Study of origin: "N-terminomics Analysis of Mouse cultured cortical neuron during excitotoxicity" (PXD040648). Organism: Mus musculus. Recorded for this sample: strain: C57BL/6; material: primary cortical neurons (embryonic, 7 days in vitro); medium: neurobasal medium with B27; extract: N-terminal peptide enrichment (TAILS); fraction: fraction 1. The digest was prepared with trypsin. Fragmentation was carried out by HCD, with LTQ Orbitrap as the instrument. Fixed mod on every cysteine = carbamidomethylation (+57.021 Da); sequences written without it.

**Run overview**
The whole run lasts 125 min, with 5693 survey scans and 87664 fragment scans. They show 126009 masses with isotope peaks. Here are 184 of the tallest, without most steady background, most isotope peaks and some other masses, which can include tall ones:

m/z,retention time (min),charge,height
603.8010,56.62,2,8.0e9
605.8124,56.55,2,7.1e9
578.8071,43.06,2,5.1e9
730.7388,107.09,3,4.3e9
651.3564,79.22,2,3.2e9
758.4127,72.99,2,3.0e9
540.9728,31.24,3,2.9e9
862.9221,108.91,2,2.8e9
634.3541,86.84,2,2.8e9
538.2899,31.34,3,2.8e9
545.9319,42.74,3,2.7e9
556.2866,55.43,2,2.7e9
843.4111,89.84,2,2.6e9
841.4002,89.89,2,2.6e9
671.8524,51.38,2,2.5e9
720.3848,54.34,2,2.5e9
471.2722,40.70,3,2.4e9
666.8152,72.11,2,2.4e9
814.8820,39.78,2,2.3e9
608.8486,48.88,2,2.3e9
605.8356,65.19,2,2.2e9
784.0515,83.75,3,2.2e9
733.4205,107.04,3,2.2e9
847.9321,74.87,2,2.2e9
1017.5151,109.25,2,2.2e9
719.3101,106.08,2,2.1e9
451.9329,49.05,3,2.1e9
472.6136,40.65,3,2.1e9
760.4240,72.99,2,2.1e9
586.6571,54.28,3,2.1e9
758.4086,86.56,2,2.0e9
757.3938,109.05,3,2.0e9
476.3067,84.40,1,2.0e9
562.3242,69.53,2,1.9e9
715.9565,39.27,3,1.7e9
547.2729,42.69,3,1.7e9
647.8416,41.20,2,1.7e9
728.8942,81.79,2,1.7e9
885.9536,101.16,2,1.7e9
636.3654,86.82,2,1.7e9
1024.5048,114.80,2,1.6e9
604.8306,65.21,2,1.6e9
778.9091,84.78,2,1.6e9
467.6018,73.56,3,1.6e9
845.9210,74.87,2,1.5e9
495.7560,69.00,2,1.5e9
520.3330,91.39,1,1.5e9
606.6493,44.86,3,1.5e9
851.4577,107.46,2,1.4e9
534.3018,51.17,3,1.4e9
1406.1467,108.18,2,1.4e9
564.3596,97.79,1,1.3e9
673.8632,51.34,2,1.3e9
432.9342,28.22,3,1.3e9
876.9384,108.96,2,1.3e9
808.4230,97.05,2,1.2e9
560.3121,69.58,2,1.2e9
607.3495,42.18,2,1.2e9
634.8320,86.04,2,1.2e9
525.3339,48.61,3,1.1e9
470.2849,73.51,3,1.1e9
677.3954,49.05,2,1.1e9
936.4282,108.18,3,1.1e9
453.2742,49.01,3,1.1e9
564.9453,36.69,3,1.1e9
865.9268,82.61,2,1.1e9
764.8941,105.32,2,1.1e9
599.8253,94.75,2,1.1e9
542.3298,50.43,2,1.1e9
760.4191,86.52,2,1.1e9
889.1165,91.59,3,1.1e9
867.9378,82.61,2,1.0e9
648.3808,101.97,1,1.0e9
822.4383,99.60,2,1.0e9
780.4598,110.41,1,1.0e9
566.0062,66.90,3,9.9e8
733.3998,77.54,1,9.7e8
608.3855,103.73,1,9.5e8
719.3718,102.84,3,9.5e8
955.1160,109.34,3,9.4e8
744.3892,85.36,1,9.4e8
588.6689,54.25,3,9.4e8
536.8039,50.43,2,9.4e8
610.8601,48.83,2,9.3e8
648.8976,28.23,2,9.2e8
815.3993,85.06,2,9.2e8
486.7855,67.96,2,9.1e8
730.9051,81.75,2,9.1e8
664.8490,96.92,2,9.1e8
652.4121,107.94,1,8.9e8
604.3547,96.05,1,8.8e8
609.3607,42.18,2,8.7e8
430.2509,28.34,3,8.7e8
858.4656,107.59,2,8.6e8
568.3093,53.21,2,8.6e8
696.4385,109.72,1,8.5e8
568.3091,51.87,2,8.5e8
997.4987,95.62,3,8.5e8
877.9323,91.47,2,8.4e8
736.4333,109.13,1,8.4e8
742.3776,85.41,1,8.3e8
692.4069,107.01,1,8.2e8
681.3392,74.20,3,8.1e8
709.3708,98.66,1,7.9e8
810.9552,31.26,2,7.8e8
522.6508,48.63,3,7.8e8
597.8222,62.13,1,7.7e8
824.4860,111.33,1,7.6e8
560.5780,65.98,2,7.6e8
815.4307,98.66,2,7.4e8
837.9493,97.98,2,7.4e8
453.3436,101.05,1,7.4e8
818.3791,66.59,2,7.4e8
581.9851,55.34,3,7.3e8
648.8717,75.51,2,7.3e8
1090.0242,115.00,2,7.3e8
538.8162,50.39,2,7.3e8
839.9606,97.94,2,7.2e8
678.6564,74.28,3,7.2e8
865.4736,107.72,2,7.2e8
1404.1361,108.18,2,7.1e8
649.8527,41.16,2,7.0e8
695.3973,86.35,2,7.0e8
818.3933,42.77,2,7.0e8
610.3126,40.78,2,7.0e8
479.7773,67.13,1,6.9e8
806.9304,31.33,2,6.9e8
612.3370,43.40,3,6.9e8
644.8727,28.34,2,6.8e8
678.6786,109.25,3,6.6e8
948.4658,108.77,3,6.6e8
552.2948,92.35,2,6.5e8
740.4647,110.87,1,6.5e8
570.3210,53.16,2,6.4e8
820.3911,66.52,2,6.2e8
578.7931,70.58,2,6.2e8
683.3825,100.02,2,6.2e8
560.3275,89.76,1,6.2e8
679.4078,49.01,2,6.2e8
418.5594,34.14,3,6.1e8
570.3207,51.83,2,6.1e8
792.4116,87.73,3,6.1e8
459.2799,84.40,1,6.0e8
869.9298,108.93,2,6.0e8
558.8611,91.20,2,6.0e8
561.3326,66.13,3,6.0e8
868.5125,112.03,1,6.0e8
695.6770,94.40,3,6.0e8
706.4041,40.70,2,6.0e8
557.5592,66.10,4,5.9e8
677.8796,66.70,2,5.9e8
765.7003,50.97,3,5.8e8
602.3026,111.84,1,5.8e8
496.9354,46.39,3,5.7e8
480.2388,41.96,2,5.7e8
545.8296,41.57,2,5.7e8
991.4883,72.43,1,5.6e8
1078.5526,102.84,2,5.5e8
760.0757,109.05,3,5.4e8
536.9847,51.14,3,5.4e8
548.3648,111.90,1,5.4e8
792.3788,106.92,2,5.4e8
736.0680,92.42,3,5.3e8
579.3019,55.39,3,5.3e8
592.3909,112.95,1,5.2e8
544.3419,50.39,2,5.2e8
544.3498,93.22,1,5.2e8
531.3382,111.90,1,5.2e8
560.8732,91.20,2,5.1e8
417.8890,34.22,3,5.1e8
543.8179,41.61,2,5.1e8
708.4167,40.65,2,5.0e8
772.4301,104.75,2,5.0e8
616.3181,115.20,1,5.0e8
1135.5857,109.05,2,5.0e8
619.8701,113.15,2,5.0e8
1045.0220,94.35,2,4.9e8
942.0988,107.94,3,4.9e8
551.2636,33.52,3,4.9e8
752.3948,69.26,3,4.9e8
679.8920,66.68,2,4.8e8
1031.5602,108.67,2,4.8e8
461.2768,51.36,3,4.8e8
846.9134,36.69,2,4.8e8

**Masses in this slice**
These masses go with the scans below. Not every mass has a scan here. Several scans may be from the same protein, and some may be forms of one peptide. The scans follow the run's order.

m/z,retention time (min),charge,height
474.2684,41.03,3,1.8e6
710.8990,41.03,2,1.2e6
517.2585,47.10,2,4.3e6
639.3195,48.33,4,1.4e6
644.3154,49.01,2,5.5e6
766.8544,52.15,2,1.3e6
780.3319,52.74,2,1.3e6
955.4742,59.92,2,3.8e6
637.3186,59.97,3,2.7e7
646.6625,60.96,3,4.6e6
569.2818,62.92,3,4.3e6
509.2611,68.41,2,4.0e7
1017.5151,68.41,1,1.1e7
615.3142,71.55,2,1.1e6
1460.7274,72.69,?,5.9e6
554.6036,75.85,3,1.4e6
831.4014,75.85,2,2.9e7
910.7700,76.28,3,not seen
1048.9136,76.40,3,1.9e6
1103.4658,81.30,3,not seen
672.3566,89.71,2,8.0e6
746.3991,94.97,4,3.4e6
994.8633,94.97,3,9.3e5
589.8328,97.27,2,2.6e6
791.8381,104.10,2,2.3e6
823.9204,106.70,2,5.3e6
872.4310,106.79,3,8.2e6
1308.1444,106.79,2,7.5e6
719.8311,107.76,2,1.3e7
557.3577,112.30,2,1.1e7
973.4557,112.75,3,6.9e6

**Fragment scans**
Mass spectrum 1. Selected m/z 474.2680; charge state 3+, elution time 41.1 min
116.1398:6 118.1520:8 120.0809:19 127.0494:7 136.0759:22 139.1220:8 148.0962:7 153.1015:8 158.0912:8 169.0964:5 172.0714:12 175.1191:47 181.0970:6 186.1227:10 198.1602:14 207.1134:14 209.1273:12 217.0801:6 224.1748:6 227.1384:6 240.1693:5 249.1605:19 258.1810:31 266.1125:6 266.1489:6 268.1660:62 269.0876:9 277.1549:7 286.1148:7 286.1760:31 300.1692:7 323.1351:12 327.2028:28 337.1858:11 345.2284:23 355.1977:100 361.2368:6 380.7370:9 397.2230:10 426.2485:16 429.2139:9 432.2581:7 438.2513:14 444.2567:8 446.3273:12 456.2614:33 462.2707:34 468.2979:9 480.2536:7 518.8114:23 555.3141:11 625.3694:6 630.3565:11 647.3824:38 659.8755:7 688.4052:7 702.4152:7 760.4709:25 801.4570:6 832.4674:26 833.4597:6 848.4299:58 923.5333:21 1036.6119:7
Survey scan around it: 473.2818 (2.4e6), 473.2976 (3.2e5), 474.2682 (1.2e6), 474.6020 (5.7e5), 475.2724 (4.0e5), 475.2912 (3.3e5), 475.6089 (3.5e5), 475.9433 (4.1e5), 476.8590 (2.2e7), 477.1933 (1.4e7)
Candidate: GNNVLYISTQK[+28.0313]R
How sure: 0.85
Competing matches: something else [0.15]
From: U6 snRNA-associated Sm-like protein LSm6 (Lsm6, P62313)
Assigned peaks:
136.0759 imm(Y)
158.0912 y1-NH3
172.0714 b2
175.1191 y1
269.0876 b3-NH3
286.1148 b3
327.2028 internal NVL
380.7370 y6++
462.2707 y7++
480.2536 b5-H2O
518.8114 y8++
625.3694 y10++
630.3565 y5-NH3
647.3824 y5
760.4709 y6
923.5333 y7
1036.6119 y8

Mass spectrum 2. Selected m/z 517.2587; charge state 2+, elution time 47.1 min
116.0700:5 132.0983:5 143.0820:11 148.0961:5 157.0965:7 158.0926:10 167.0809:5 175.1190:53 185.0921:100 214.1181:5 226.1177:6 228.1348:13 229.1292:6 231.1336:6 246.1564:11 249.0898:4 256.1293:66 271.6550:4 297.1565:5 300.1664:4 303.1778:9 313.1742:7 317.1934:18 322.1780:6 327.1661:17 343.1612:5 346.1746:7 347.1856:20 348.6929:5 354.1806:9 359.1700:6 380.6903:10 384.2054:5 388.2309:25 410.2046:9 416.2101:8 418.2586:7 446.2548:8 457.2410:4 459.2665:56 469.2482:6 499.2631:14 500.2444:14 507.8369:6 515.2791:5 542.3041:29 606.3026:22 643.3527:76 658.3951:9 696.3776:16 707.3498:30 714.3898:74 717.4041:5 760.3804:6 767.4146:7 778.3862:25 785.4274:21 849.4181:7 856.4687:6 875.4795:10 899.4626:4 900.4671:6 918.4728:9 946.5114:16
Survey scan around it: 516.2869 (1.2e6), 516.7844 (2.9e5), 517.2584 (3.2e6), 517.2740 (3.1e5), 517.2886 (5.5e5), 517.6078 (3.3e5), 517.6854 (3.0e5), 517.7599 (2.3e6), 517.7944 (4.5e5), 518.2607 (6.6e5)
Candidate: [+42.0106]-AAAATM[+15.9949]AAAAR
How sure: 0.99
From: Vacuolar protein sorting-associated protein 52 homolog (Vps52, Q8C754)
Assigned peaks:
143.0820 internal AA
157.0965 a2
158.0926 y1-NH3
167.0809 b2-H2O
175.1190 y1
185.0921 b2
214.1181 internal AAA
228.1348 a3
229.1292 y2-NH3
246.1564 y2
249.0898 internal TM[+15.9949]
256.1293 b3
300.1664 y3-NH3
317.1934 y3
322.1780 y7-CH4SO++
327.1661 b4
354.1806 y7++
380.6903 y8-H2O++
388.2309 y4
410.2046 b5-H2O
416.2101 y9-H2O++
459.2665 y5
542.3041 y6-CH4SO
606.3026 y6
643.3527 y7-CH4SO
707.3498 y7
714.3898 y8-CH4SO
760.3804 y8-H2O
778.3862 y8
785.4274 y9-CH4SO
849.4181 y9
856.4687 y10-CH4SO

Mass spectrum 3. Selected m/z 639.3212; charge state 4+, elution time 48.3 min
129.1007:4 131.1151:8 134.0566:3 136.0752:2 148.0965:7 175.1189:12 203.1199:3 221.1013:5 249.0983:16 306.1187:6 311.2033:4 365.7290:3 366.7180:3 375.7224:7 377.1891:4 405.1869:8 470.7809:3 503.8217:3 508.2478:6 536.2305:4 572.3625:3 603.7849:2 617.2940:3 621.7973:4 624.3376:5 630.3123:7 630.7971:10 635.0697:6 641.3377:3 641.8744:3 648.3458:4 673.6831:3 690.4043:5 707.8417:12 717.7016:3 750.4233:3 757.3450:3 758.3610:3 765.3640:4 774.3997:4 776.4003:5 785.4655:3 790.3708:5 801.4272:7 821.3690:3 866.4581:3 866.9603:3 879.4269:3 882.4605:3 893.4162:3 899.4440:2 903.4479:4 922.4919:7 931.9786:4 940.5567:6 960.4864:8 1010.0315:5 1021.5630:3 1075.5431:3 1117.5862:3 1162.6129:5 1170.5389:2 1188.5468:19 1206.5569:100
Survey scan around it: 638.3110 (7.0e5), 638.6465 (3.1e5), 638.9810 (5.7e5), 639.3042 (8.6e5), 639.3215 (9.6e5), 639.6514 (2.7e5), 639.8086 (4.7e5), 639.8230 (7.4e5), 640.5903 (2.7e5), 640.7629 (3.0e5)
Candidate: no peptide assigned

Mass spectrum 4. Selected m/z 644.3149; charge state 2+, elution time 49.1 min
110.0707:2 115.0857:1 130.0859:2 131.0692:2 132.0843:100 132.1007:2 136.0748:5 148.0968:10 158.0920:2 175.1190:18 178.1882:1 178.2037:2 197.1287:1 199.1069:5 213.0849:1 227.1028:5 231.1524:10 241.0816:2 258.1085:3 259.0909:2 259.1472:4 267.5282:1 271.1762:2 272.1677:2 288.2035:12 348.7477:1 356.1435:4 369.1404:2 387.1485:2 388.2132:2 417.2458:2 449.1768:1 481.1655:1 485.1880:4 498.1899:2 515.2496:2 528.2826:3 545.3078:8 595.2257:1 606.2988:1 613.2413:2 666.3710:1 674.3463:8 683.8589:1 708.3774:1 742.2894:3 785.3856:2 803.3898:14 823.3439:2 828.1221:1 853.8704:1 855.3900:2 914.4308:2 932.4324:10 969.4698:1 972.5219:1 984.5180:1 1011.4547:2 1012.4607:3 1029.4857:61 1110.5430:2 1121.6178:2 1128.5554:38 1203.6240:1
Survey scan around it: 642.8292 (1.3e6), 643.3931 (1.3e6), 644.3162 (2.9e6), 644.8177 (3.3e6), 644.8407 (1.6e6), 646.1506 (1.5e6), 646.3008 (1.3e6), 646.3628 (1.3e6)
Candidate: [+28.0313]-MVPEEEQELR
How sure: 0.90
From: Retinaldehyde-binding protein 1 (Rlbp1, Q9Z275)
Assigned peaks:
132.0843 a1
158.0920 y1-NH3
175.1190 y1
197.1287 internal VP
199.1069 internal PE-CO
227.1028 internal PE
231.1524 a2
241.0816 internal EE-H2O
258.1085 internal EQ
259.0909 internal EE
259.1472 b2
271.1762 y2-NH3
288.2035 y2
356.1435 internal PEE
369.1404 internal EEQ-H2O
387.1485 internal EEQ
417.2458 y3
485.1880 internal PEEE
515.2496 y8++
528.2826 y4-NH3
545.3078 y4
674.3463 y5
742.2894 internal PEEEQE
785.3856 y6-H2O
803.3898 y6
932.4324 y7
1012.4607 y8-NH3
1029.4857 y8
1110.5430 y9-H2O
1128.5554 y9

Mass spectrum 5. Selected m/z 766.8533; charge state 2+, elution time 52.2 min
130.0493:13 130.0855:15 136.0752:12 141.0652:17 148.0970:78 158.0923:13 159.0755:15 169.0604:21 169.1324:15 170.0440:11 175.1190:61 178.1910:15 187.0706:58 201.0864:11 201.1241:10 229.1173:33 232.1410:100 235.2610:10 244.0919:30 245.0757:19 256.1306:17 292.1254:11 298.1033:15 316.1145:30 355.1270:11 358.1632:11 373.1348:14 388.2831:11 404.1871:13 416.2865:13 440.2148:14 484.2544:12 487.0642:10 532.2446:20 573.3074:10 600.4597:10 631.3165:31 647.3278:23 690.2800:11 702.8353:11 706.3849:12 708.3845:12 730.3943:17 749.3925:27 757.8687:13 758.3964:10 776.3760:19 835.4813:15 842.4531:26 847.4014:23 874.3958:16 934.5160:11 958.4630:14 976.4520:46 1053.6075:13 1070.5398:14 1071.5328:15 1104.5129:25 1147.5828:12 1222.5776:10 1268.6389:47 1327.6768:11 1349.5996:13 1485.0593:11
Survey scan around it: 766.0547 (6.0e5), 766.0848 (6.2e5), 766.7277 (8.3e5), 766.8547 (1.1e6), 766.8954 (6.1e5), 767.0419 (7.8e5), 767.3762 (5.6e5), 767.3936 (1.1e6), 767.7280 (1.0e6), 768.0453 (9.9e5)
Candidate: LDEAQEAECQALR
How sure: 0.98
From: Serine/threonine-protein kinase TAO3 (Taok3, Q8BYC6)
Assigned peaks:
158.0923 y1-NH3
175.1190 y1
201.1241 a2
229.1173 b2
298.1033 internal DEA-H2O
316.1145 internal DEA
358.1632 b3
647.3278 y5
776.3760 y6
847.4014 y7
976.4520 y8
1104.5129 y9

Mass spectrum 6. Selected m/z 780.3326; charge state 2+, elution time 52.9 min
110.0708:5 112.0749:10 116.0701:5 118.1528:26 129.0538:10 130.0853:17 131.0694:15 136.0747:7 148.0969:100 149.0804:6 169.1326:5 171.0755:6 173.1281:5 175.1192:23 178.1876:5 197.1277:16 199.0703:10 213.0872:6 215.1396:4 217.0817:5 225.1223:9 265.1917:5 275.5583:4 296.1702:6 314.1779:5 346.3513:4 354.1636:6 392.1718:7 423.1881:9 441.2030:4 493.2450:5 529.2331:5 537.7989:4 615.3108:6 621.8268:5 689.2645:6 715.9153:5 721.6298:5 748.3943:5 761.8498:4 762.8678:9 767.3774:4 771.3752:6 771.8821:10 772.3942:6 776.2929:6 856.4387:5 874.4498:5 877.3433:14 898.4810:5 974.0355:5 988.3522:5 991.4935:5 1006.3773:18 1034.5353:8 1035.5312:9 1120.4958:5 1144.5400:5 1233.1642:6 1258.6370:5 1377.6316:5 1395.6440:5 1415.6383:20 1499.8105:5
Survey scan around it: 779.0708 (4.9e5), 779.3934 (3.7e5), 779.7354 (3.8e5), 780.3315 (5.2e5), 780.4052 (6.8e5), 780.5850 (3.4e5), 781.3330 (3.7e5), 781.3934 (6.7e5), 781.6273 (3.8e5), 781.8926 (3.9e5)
Candidate: [-17.0265]-QIESIETSCHGCR
How sure: 0.99
From: E3 ubiquitin-protein ligase RNF114 (Rnf114, Q9ET26)
Assigned peaks:
110.0708 imm(H)
175.1192 y1
197.1277 a2
225.1223 b2
354.1636 b3
392.1718 y3
423.1881 b4-H2O
441.2030 b4
529.2331 y4
689.2645 y5
776.2929 y6
877.3433 y7
1006.3773 y8

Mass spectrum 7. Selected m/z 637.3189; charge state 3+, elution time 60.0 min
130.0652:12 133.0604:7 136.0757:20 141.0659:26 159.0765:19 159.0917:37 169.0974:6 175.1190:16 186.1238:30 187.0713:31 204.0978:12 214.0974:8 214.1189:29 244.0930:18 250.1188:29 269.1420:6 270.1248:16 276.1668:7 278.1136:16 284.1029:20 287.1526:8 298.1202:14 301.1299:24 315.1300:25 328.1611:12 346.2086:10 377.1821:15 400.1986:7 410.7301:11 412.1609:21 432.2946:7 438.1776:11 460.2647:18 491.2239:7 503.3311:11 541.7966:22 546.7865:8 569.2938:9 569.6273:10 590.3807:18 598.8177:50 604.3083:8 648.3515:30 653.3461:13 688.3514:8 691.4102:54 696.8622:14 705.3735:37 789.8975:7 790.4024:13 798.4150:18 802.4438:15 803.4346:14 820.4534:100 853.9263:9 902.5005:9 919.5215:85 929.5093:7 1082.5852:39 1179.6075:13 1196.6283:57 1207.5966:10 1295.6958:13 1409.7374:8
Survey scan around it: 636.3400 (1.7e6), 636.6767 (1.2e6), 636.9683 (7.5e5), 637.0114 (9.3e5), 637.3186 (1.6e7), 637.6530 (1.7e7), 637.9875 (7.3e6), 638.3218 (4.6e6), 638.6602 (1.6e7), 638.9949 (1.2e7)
Candidate: ADQWNVNYVETSAK[+28.0313]TR
How sure: 0.90
From: Ras-related protein Ral-A (Rala, P63321)
Assigned peaks:
136.0757 imm(Y)
159.0765 a2
159.0917 imm(W)
175.1190 y1
186.1238 internal NV-CO
187.0713 b2
214.1189 internal NV
244.0930 internal DQ
250.1188 internal NY-CO
276.1668 y2
278.1136 internal NY
301.1299 internal WN
315.1300 b3
328.1611 internal NVN
346.2086 y6++
377.1821 internal VNY
400.1986 internal WNV
410.7301 y7++
432.2946 y3
460.2647 y8++
491.2239 internal NVNY
503.3311 y4
541.7966 y9++
598.8177 y10++
648.3515 y11++
691.4102 y6
696.8622 y12-NH3++
705.3735 y12++
789.8975 y13-NH3++
798.4150 y13++
802.4438 y7-H2O
820.4534 y7
853.9263 y14-NH3++
902.5005 y8-NH3
919.5215 y8
1082.5852 y9
1179.6075 y10-NH3
1196.6283 y10
1295.6958 y11
1409.7374 y12

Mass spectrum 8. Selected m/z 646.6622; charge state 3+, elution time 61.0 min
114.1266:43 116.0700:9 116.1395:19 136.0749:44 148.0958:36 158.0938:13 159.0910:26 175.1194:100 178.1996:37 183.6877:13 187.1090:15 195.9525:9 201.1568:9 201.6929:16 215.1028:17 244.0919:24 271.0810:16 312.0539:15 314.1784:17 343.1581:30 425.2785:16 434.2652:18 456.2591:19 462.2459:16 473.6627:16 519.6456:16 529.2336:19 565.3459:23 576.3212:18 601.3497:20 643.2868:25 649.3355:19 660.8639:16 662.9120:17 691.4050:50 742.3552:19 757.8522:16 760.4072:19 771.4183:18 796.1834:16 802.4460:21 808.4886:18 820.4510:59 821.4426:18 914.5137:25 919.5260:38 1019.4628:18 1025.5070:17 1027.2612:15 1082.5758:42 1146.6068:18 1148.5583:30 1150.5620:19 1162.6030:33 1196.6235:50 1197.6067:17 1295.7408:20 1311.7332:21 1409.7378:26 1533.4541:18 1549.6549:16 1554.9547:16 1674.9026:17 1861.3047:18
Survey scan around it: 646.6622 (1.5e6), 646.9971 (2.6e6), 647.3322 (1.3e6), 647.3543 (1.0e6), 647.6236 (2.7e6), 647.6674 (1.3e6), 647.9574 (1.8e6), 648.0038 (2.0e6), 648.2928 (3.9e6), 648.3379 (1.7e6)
Against scan 7, the neutral mass is about 28.03 Da heavier. The peaks in common include that scan's y1, y6, y7, y8, y9, y10 and y12. Moved by the same mass: scan 7's b2 to 215.1028, b3 to 343.1581.
Candidate: [+28.0313]-ADQWNVNYVETSAK[+28.0313]TR
How sure: 0.90
From: Ras-related protein Ral-A (Rala, P63321)
Assigned peaks:
136.0749 imm(Y)
158.0938 y1-NH3
159.0910 imm(W)
175.1194 y1
187.1090 a2
215.1028 b2
244.0919 internal DQ
343.1581 b3
529.2336 b4
643.2868 b5
691.4050 y6
742.3552 b6
802.4460 y7-H2O
820.4510 y7
919.5260 y8
1019.4628 b8
1082.5758 y9
1196.6235 y10
1409.7378 y12

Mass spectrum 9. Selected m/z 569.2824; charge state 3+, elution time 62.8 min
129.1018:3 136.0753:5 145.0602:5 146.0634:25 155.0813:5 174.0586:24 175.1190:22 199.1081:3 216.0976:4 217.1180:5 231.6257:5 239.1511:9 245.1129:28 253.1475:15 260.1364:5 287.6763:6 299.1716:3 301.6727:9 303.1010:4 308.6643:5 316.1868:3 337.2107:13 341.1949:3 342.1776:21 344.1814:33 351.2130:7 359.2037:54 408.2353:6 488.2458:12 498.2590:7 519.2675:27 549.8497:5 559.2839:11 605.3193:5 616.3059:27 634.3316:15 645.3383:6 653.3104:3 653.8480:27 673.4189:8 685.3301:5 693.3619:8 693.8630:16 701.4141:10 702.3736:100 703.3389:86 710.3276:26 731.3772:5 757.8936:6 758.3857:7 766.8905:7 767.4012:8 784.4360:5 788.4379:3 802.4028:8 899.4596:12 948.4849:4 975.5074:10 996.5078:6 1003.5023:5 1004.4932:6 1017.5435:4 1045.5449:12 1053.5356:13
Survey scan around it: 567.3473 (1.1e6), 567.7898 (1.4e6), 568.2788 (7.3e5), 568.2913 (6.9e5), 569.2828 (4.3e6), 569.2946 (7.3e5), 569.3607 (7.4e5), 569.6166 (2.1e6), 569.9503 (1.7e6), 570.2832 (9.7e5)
Candidate: [+42.0106]-MEPPRGPPVSGAEPSR
How sure: 0.99
From: Serine/threonine-protein kinase A-Raf (Araf, P04627)
Assigned peaks:
145.0602 internal SG
146.0634 a1
155.0813 internal GP
174.0586 b1
175.1190 y1
216.0976 internal SGA
303.1010 b2
341.1949 y3-H2O
342.1776 y3-NH3
351.2130 internal PPR
359.2037 y3
408.2353 internal PPRG
488.2458 y4
559.2839 y5
605.3193 y12++
616.3059 y6
645.3383 y13-NH3++
653.3104 b5
653.8480 y13++
685.3301 y7-H2O
693.3619 y14-H2O++
693.8630 y14-NH3++
702.3736 y14++
703.3389 y7
710.3276 b6
757.8936 y15-H2O++
758.3857 y15-NH3++
766.8905 y15++
802.4028 y8
899.4596 y9
975.5074 a9
996.5078 y10
1003.5023 b9
1053.5356 y11

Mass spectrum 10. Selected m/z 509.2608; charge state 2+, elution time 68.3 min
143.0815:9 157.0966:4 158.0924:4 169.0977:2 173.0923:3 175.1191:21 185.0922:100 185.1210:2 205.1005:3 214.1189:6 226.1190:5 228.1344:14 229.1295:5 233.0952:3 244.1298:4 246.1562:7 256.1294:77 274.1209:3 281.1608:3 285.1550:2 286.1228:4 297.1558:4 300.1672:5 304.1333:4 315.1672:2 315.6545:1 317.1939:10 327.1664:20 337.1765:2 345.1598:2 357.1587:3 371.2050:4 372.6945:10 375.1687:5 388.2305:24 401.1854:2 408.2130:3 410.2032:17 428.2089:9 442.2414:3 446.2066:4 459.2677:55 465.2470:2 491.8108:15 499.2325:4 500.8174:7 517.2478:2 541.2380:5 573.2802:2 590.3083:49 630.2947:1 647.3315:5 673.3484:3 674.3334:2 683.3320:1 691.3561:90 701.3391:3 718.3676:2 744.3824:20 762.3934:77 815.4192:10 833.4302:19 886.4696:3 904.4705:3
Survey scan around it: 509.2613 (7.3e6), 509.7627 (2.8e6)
Relative to scan 2, the neutral mass is about 16.00 Da lighter. Shared peaks include that scan's b2, b3, b4, y1, y2, y3, y4 and y5. Shifted by that mass: that scan's y6 to 590.3083, y7 to 691.3561, y8 to 762.3934, y9 to 833.4302.
Candidate: [+42.0106]-AAAATMAAAAR
How sure: 0.99
From: Vacuolar protein sorting-associated protein 52 homolog (Vps52, Q8C754)
Assigned peaks:
143.0815 internal AA
157.0966 a2
158.0924 y1-NH3
173.0923 internal AT
175.1191 y1
185.0922 b2
205.1005 internal TM-CO
214.1189 internal AAA
226.1190 internal AAT-H2O
228.1344 a3
229.1295 y2-NH3
233.0952 internal TM
244.1298 internal AAT
246.1562 y2
256.1294 b3
274.1209 internal MAA
285.1550 internal AAAA
286.1228 internal ATM-H2O
300.1672 y3-NH3
304.1333 internal ATM
315.1672 internal AAAT
317.1939 y3
327.1664 b4
337.1765 y7-H2O++
345.1598 internal MAAA
371.2050 y4-NH3
372.6945 y8-H2O++
375.1687 internal AATM
388.2305 y4
408.2130 y9-H2O++
410.2032 b5-H2O
442.2414 y5-NH3
459.2677 y5
573.2802 y6-NH3
590.3083 y6
630.2947 b7
673.3484 y7-H2O
674.3334 y7-NH3
691.3561 y7
744.3824 y8-H2O
762.3934 y8
815.4192 y9-H2O
833.4302 y9
904.4705 y10

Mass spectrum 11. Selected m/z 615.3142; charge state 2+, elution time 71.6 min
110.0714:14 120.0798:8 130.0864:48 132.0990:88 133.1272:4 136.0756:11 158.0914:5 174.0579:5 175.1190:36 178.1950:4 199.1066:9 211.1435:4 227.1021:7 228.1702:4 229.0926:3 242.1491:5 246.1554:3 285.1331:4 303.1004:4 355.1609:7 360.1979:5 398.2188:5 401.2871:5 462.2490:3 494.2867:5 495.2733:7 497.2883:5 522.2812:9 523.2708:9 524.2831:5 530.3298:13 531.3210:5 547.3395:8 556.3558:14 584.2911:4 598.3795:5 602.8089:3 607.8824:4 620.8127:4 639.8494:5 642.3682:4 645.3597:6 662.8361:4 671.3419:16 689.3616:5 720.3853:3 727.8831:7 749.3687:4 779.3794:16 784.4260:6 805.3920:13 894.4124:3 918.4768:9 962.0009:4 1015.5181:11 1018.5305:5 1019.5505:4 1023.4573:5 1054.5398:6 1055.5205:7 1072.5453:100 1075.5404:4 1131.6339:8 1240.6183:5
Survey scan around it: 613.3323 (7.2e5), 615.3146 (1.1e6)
Candidate: [+28.0313]-EGPLCDELIR
How sure: 0.90
From: 116 kDa U5 small nuclear ribonucleoprotein component (Eftud2, O08810)
Assigned peaks:
130.0864 a1
158.0914 y1-NH3
175.1190 y1
401.2871 y3
530.3298 y4
645.3597 y5
805.3920 y6
918.4768 y7
1015.5181 y8
1054.5398 y9-H2O
1055.5205 b9
1072.5453 y9

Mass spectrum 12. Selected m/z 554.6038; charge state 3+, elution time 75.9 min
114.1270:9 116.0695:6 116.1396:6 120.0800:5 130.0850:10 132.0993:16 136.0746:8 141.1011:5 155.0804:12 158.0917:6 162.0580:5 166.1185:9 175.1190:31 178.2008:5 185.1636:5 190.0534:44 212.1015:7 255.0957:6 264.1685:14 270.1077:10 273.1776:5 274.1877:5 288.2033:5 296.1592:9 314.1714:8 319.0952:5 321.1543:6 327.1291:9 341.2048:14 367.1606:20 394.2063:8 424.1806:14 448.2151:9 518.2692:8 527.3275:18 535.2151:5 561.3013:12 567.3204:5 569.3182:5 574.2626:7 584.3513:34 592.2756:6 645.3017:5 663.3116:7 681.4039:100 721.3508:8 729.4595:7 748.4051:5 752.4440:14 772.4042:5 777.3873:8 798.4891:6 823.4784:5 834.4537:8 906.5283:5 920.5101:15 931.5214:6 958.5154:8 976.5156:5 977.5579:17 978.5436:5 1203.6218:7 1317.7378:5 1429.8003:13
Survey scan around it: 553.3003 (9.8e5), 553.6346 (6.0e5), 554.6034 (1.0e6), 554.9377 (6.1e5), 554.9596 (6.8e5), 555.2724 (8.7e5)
Candidate: [+42.0106]-M[+15.9949]EPGPDGPAAPGPAAIR
How sure: 0.99
From: Spermidine synthase (Srm, Q64674)
Assigned peaks:
155.0804 internal PG
158.0917 y1-NH3
162.0580 a1
175.1190 y1
190.0534 b1
255.0957 b2-CH4SO
264.1685 y5++
270.1077 internal GPD
288.2033 y2
319.0952 b2
327.1291 internal GPDG
341.2048 y7++
367.1606 internal PGPD
394.2063 internal PAAPG
424.1806 internal PGPDG
527.3275 y5
567.3204 y6-NH3
584.3513 y6
681.4039 y7
752.4440 y8
823.4784 y9
977.5579 y11

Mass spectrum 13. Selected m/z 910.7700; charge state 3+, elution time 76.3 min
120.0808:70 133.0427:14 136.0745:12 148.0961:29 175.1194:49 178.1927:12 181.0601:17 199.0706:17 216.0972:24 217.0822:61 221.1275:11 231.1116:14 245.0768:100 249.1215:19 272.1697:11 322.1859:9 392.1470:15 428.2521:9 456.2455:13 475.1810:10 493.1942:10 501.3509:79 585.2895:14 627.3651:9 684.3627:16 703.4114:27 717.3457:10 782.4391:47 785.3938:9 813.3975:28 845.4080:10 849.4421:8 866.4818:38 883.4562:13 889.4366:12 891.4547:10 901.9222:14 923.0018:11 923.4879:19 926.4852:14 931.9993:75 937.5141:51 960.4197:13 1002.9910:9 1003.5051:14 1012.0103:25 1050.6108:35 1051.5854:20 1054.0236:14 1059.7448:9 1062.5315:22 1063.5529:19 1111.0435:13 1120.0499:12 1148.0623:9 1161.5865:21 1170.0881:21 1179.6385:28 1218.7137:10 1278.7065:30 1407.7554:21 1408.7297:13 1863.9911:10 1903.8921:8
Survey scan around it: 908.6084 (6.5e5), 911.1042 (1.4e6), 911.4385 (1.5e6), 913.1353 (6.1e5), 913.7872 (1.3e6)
Candidate: DEFTNTCPSDK[+28.0313]EVEIAYSDVAK[+28.0313]R
How sure: 0.90
From: Chloride intracellular channel protein 4 (Clic4, Q9QYB1)
Assigned peaks:
120.0808 imm(F)
133.0427 imm(C(cam))
136.0745 imm(Y)
175.1194 y1
216.0972 internal TN
217.0822 a2
245.0768 b2
392.1470 b3
456.2455 internal PSDK[+28.0313]
475.1810 b4-H2O
493.1942 b4
501.3509 y4
585.2895 internal PSDK[+28.0313]E
684.3627 internal PSDK[+28.0313]EV
703.4114 y6
782.4391 y13++
849.4421 y7-NH3
866.4818 y7
923.0018 y16-H2O++
923.4879 y16-NH3++
931.9993 y16++
937.5141 y8
1003.5051 y17-NH3++
1012.0103 y17++
1050.6108 y9
1054.0236 y18-NH3++
1062.5315 y18++
1111.0435 y19-NH3++
1161.5865 y20-NH3++
1170.0881 y20++
1179.6385 y10
1278.7065 y11
1407.7554 y12

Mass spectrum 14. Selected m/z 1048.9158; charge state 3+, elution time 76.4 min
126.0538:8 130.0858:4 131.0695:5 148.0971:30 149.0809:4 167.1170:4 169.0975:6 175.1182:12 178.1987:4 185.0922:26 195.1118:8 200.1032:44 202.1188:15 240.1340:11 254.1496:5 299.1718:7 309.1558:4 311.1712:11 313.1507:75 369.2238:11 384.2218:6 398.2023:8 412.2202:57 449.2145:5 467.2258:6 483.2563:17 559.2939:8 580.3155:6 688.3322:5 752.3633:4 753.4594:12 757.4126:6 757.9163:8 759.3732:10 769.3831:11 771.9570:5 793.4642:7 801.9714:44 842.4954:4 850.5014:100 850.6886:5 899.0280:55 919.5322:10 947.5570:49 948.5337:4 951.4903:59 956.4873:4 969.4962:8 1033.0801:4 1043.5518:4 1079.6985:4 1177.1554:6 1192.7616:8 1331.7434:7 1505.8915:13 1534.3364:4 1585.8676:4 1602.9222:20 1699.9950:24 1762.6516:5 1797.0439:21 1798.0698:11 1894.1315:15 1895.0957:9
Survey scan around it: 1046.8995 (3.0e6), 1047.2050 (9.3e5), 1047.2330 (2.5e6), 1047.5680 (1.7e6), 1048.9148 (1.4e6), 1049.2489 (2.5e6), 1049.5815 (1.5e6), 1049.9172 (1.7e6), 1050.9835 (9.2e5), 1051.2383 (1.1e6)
Candidate: unidentified

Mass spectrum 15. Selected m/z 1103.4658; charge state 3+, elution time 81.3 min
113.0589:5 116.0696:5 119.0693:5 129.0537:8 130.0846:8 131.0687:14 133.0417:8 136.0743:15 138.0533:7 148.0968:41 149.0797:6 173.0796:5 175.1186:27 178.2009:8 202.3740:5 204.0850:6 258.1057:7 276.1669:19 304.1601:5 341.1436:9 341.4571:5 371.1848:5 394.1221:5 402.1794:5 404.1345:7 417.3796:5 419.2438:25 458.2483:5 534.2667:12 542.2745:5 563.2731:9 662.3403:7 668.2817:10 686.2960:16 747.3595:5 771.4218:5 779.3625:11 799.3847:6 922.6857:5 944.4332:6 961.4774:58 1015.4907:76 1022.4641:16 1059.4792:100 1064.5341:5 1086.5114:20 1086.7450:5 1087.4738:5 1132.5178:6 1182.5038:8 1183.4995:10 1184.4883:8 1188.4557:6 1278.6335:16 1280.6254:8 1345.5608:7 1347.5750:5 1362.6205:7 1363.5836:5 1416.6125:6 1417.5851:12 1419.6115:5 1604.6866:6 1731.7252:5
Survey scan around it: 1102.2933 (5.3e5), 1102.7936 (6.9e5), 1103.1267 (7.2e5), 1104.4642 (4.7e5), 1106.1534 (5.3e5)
Candidate: [+32.0564]-VAACEVHSTCGDCVGAADAYCGWCTLETR
How sure: 0.40
Competing matches: something else [0.60]
From: Plexin-D1 (Plxnd1, Q3UH93), if the peptide is right
Assigned peaks:
133.0417 imm(C(cam))
136.0743 imm(Y)
175.1186 y1
276.1669 y2
563.2731 b5
662.3403 b6
779.3625 y6
1022.4641 y8
1182.5038 y9
1183.4995 y9 13C
1345.5608 y10
1416.6125 y11

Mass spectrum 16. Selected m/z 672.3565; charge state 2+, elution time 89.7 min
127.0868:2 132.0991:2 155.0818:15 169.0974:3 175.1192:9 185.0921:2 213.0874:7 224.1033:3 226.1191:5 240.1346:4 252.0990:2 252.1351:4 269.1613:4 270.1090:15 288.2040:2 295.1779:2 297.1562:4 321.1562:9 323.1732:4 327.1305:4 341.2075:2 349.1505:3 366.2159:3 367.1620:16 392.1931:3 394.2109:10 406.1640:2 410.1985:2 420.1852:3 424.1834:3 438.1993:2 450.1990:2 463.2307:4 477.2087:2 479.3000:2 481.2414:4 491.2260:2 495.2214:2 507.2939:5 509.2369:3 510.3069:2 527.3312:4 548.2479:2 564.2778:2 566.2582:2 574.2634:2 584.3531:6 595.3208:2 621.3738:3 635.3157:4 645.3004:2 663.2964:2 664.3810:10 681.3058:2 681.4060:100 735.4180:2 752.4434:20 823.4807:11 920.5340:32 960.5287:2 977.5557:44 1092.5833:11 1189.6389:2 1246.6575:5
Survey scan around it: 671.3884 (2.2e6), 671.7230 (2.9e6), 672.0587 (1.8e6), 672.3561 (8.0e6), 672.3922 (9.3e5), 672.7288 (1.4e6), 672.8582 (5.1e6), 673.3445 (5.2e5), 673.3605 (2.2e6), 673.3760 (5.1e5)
Against scan 12, the neutral mass is about 318.09 Da lighter. Recurring here: that scan's y2, y5, y6, y7, y7++, y8, y9 and y11.
Candidate: PGPDGPAAPGPAAIR
How sure: 0.99
From: Spermidine synthase (Srm, Q64674)
Assigned peaks:
127.0868 a2
155.0818 b2
169.0974 internal PA
175.1192 y1
185.0921 internal PD-CO
213.0874 internal PD
226.1191 internal GPA
240.1346 internal PAA
252.1351 b3
270.1090 internal GPD
288.2040 y2
297.1562 internal GPAA
323.1732 internal APGP
327.1305 internal GPDG
341.2075 y7++
349.1505 b4-H2O
367.1620 b4
394.2109 internal PAAPG
424.1834 b5
438.1993 internal PDGPA
507.2939 internal PGPAAI
509.2369 internal PDGPAA
510.3069 y5-NH3
527.3312 y5
574.2634 b7-H2O
584.3531 y6
595.3208 y13++
645.3004 b8-H2O
664.3810 y7-NH3
681.4060 y7
735.4180 y8-NH3
752.4434 y8
823.4807 y9
920.5340 y10
960.5287 y11-NH3
977.5557 y11
1092.5833 y12
1189.6389 y13
1246.6575 y14

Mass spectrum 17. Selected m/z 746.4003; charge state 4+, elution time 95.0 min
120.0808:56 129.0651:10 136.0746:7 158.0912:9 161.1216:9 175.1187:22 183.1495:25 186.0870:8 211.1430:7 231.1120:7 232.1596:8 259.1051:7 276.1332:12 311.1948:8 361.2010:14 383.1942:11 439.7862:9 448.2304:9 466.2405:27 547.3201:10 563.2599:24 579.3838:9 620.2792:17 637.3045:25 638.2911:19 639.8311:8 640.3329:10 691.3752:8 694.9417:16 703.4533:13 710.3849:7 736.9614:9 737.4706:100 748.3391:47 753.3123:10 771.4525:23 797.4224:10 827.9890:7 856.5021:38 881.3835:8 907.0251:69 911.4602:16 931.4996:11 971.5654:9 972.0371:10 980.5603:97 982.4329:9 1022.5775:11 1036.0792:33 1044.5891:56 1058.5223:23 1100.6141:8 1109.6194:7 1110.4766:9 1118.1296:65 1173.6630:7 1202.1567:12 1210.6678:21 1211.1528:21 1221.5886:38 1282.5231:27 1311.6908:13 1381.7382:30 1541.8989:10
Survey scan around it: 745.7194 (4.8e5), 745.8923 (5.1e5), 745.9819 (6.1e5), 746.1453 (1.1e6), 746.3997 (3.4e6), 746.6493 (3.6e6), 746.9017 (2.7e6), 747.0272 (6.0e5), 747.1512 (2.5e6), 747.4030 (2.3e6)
Candidate: [+32.0564]-AGAESDGQFQFTGIK[+32.0564]K[+32.0564]YFNSYTLTGR
How sure: 0.90
From: ATP synthase F(0) complex subunit k, mitochondrial (Atp5mk, Q78IK2)
Assigned peaks:
120.0808 imm(F)
129.0651 internal GA
136.0746 imm(Y)
158.0912 y1-NH3
161.1216 b2
175.1187 y1
186.0870 internal GQ
232.1596 b3
276.1332 internal QF
361.2010 b4
448.2304 b5
547.3201 y5
563.2599 b6
620.2792 b7
691.3752 y11++
710.3849 y6
748.3391 b8
771.4525 y12++
797.4224 y7
827.9890 y13++
856.5021 y14++
907.0251 y15++
911.4602 y8
971.5654 y16-H2O++
972.0371 y16-NH3++
980.5603 y16++
1036.0792 y17-NH3++
1044.5891 y17++
1058.5223 y9
1109.6194 y18-NH3++
1118.1296 y18++
1202.1567 y20-NH3++
1210.6678 y20++
1221.5886 y10
1311.6908 y22++
1381.7382 y11
1541.8989 y12

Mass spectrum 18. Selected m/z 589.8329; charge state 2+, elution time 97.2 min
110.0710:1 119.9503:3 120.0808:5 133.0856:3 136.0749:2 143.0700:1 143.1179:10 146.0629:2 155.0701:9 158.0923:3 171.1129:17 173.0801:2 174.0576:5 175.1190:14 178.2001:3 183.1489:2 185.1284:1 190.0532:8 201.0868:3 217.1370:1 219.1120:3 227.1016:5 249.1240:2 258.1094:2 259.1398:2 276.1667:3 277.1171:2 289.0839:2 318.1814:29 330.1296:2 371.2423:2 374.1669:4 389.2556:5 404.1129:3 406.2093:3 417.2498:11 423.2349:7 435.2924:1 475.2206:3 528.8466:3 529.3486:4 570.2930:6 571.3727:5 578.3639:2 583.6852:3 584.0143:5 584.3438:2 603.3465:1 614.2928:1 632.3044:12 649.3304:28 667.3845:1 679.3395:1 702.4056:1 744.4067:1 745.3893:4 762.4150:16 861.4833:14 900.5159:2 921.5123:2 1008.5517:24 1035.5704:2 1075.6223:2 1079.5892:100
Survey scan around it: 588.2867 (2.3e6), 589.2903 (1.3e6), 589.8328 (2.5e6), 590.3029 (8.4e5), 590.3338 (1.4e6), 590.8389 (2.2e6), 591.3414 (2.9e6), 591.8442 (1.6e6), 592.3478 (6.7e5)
Candidate: [+28.0313]-AAFVLPEFTR
How sure: 0.90
From: Spermidine synthase (Srm, Q64674)
Assigned peaks:
120.0808 imm(F)
143.1179 a2
158.0923 y1-NH3
171.1129 b2
175.1190 y1
219.1120 internal AF
227.1016 internal PE
249.1240 internal FT
259.1398 y2-NH3
276.1667 y2
277.1171 internal EF
318.1814 b3
389.2556 a4
406.2093 y3-NH3
417.2498 b4
423.2349 y3
475.2206 internal PEFT
632.3044 y5-NH3
649.3304 y5
744.4067 y6-H2O
745.3893 y6-NH3
762.4150 y6
861.4833 y7
1008.5517 y8
1079.5892 y9

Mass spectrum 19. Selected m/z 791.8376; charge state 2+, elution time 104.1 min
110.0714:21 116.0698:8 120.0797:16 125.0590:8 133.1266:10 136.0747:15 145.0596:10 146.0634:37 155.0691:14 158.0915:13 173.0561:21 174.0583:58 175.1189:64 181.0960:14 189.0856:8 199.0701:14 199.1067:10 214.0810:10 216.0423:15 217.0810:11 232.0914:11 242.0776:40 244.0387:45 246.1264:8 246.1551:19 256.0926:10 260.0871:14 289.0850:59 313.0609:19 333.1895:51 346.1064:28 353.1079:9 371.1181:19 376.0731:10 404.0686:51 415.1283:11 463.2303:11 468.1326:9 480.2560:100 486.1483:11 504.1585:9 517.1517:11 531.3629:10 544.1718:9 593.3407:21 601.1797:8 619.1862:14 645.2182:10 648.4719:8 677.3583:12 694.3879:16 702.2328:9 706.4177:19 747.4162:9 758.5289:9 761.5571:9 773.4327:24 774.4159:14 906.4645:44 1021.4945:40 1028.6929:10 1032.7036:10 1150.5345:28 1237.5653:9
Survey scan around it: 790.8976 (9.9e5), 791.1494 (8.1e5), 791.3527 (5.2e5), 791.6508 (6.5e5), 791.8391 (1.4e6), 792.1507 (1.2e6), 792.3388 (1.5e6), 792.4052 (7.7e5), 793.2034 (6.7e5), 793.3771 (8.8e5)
Candidate: [+42.0106]-MDGSEDDPTIFSAR
How sure: 0.99
From: Protein-glucosylgalactosylhydroxylysine glucosidase (Pgghg, Q8BP56)
Assigned peaks:
120.0797 imm(F)
145.0596 internal GS
146.0634 a1
158.0915 y1-NH3
173.0561 internal DG
174.0583 b1
175.1189 y1
181.0960 internal PT-H2O
189.0856 internal SE-CO
199.0701 internal SE-H2O
199.1067 internal PT
217.0810 internal SE
242.0776 internal DGS-H2O
246.1551 y2
260.0871 internal DGS
289.0850 b2
333.1895 y3
346.1064 b3
415.1283 b4-H2O
463.2303 y4-NH3
480.2560 y4
544.1718 b5-H2O
593.3407 y5
677.3583 y6-NH3
694.3879 y6
773.4327 y7-H2O
774.4159 y7-NH3
906.4645 y8
1021.4945 y9
1150.5345 y10
1237.5653 y11

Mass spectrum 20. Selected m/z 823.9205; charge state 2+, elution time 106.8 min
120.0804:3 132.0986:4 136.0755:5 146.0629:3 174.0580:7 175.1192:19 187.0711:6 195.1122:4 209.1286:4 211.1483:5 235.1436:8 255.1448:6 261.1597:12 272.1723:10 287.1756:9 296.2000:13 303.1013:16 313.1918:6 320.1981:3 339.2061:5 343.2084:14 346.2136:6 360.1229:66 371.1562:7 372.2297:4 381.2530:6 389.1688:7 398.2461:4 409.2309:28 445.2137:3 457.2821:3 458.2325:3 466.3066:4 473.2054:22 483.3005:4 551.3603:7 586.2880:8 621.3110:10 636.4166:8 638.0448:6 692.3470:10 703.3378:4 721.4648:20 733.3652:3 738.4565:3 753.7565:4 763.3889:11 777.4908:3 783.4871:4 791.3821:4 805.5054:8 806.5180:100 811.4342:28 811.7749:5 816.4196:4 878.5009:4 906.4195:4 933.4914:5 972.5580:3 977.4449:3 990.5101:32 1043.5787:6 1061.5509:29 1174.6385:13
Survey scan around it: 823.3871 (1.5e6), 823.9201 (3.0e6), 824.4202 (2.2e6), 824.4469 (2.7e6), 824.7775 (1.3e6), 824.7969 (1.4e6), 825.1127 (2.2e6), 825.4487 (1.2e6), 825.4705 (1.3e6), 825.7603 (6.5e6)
Candidate: [+42.0106]-MEGLLAGGLAAPDHPR
How sure: 0.99
From: Protein Wiz (Wiz, O88286)
Assigned peaks:
146.0629 a1
174.0580 b1
175.1192 y1
187.0711 internal EG
255.1448 y2-NH3
272.1723 y2
303.1013 b2
360.1229 b3
409.2309 y3
445.2137 a4
473.2054 b4
586.2880 b5
621.3110 y5
692.3470 y6
763.3889 y7
933.4914 y9
990.5101 y10
1061.5509 y11
1174.6385 y12

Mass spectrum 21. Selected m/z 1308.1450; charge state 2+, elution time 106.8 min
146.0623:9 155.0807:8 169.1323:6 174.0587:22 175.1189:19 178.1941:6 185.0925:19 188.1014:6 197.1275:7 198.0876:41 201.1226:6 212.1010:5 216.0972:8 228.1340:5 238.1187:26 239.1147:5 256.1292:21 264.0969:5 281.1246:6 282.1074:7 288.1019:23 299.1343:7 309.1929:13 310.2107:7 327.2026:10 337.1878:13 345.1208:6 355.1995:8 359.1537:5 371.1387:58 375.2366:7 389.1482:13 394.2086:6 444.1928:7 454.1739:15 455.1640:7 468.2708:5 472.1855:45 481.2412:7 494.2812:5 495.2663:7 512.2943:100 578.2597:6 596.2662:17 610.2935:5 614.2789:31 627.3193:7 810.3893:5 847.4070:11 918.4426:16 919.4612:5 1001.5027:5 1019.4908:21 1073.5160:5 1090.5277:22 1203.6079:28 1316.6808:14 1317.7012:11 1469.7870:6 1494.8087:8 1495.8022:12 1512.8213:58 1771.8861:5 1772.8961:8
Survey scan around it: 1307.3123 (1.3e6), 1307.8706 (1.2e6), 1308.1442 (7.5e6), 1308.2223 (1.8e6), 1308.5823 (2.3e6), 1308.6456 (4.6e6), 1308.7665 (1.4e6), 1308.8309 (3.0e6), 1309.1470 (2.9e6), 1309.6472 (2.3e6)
Candidate: [+42.0106]-MNTTPGTVGSDPVILATAGYDHTVR
How sure: 0.99
From: Target of rapamycin complex subunit LST8 (Mlst8, Q9DCJ1)
Assigned peaks:
146.0623 a1
155.0807 internal PG
169.1323 internal PV-CO
174.0587 b1
175.1189 y1
188.1014 internal NT-CO
197.1275 internal PV
198.0876 internal NT-H2O
201.1226 internal TV
216.0972 internal NT
238.1187 internal TPG-H2O
239.1147 internal HT
256.1292 internal TPG
288.1019 b2
310.2107 internal PVI
355.1995 internal PGTV
359.1537 internal VGSD
371.1387 b3-H2O
375.2366 y3
389.1482 b3
472.1855 b4-H2O
494.2812 y4-H2O
495.2663 y4-NH3
512.2943 y4
610.2935 y5-NH3
627.3193 y5
847.4070 y7
918.4426 y8
1019.4908 y9
1090.5277 y10
1203.6079 y11
1316.6808 y12
1494.8087 y14-H2O
1495.8022 y14-NH3
1512.8213 y14
1771.8861 y17
1772.8961 y17 13C

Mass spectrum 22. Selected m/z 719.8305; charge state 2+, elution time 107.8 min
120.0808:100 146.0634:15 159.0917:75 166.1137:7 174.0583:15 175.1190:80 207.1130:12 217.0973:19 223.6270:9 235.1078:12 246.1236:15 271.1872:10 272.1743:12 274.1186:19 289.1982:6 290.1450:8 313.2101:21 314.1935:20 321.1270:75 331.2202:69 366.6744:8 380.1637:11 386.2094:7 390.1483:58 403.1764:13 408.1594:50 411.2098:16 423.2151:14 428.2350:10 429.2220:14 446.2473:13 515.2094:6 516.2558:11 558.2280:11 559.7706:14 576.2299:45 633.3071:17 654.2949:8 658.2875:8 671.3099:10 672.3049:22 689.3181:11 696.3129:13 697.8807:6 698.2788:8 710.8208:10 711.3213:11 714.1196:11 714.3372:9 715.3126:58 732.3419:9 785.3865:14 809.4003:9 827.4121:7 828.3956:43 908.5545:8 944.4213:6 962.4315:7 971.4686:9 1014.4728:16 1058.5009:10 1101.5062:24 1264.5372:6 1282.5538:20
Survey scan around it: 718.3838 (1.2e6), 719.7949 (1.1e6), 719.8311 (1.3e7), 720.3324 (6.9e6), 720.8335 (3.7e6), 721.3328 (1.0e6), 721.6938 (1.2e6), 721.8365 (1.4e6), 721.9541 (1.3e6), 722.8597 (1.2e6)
Candidate: [+42.0106]-MFSWLGNDDRR
How sure: 0.99
From: EH domain-containing protein 3 (Ehd3, Q9QXY6)
Assigned peaks:
120.0808 imm(F)
146.0634 a1
159.0917 imm(W)
174.0583 b1
175.1190 y1
207.1130 internal FS-CO
217.0973 internal FS-H2O
235.1078 internal FS
246.1236 internal SW-CO
274.1186 internal SW
313.2101 y2-H2O
314.1935 y2-NH3
321.1270 b2
331.2202 y2
366.6744 y6++
380.1637 a3
390.1483 b3-H2O
408.1594 b3
423.2151 y7++
428.2350 y3-H2O
429.2220 y3-NH3
446.2473 y3
516.2558 y8++
559.7706 y9++
576.2299 b4-H2O
633.3071 y10++
658.2875 y5-NH3
689.3181 b5-H2O
710.8208 prec-H2O++
711.3213 prec-NH3++
715.3126 y6-NH3
732.3419 y6
827.4121 y7-H2O
828.3956 y7-NH3
1014.4728 y8-NH3
1101.5062 y9-NH3
1264.5372 b10

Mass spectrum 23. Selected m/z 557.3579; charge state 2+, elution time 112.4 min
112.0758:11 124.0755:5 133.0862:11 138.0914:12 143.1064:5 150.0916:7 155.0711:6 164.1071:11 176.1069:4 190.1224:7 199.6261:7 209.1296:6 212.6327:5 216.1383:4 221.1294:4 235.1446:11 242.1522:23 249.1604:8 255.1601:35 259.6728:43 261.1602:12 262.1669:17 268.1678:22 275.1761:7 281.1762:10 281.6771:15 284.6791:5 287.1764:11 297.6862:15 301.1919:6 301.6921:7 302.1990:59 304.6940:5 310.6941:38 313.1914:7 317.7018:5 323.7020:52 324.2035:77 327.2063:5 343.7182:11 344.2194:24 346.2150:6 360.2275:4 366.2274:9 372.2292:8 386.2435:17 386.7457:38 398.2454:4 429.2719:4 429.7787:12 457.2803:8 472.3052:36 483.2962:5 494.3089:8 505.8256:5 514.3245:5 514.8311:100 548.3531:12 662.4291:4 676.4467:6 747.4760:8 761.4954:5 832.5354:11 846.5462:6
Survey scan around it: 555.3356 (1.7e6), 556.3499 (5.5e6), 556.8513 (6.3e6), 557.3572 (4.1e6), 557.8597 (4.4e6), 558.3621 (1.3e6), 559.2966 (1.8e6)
Candidate: no confident match

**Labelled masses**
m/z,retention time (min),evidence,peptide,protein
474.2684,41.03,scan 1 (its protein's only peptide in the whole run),GNNVLYISTQK[+28.0313]R,Lsm6 (rests on one peptide)
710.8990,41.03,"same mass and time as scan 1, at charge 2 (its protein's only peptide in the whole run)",GNNVLYISTQK[+28.0313]R,Lsm6 (rests on one peptide)
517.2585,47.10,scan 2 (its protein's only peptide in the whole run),[+42.0106]-AAAATM[+15.9949]AAAAR,Vps52 (rests on one peptide)
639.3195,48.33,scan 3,not assigned,-
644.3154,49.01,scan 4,[+28.0313]-MVPEEEQELR,Rlbp1
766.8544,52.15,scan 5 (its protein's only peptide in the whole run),LDEAQEAECQALR,Taok3 (rests on one peptide)
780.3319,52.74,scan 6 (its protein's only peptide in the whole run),[-17.0265]-QIESIETSCHGCR,Rnf114 (rests on one peptide)
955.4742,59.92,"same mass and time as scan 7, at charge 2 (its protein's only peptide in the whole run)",ADQWNVNYVETSAK[+28.0313]TR,Rala (rests on one peptide)
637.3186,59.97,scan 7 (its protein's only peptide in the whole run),ADQWNVNYVETSAK[+28.0313]TR,Rala (rests on one peptide)
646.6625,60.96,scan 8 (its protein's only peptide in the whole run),[+28.0313]-ADQWNVNYVETSAK[+28.0313]TR,Rala (rests on one peptide)
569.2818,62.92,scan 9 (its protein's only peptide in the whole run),[+42.0106]-MEPPRGPPVSGAEPSR,Araf (rests on one peptide)
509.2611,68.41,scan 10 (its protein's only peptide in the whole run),[+42.0106]-AAAATMAAAAR,Vps52 (rests on one peptide)
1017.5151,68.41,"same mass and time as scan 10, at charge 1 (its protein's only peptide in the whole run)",[+42.0106]-AAAATMAAAAR,Vps52 (rests on one peptide)
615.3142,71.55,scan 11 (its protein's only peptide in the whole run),[+28.0313]-EGPLCDELIR,Eftud2 (rests on one peptide)
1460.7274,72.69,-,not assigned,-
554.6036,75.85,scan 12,[+42.0106]-M[+15.9949]EPGPDGPAAPGPAAIR,Srm
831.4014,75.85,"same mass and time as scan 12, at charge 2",[+42.0106]-M[+15.9949]EPGPDGPAAPGPAAIR,Srm
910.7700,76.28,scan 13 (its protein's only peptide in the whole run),DEFTNTCPSDK[+28.0313]EVEIAYSDVAK[+28.0313]R,Clic4 (rests on one peptide)
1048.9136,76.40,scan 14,not assigned,-
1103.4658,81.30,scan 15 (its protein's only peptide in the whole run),[+32.0564]-VAACEVHSTCGDCVGAADAYCGWCTLETR (only a guess),"Plxnd1, if the peptide is right (rests on one peptide)"
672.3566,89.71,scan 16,PGPDGPAAPGPAAIR,Srm
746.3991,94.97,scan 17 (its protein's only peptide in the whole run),[+32.0564]-AGAESDGQFQFTGIK[+32.0564]K[+32.0564]YFNSYTLTGR,Atp5mk (rests on one peptide)
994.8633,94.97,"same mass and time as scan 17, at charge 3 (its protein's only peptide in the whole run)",[+32.0564]-AGAESDGQFQFTGIK[+32.0564]K[+32.0564]YFNSYTLTGR,Atp5mk (rests on one peptide)
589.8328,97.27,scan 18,[+28.0313]-AAFVLPEFTR,Srm
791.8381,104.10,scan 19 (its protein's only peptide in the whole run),[+42.0106]-MDGSEDDPTIFSAR,Pgghg (rests on one peptide)
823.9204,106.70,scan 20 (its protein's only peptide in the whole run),[+42.0106]-MEGLLAGGLAAPDHPR,Wiz (rests on one peptide)
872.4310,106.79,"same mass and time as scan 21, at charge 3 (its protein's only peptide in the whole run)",[+42.0106]-MNTTPGTVGSDPVILATAGYDHTVR,Mlst8 (rests on one peptide)
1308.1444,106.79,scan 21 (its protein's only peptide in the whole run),[+42.0106]-MNTTPGTVGSDPVILATAGYDHTVR,Mlst8 (rests on one peptide)
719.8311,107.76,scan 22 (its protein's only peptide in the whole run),[+42.0106]-MFSWLGNDDRR,Ehd3 (rests on one peptide)
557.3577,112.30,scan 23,not assigned,-
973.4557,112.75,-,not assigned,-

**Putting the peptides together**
- Scans 12, 16 and 18: 3 peptides of Spermidine synthase (Srm, Q64674). These scans cover residues 1-17 and 286-295 of its 302 residues.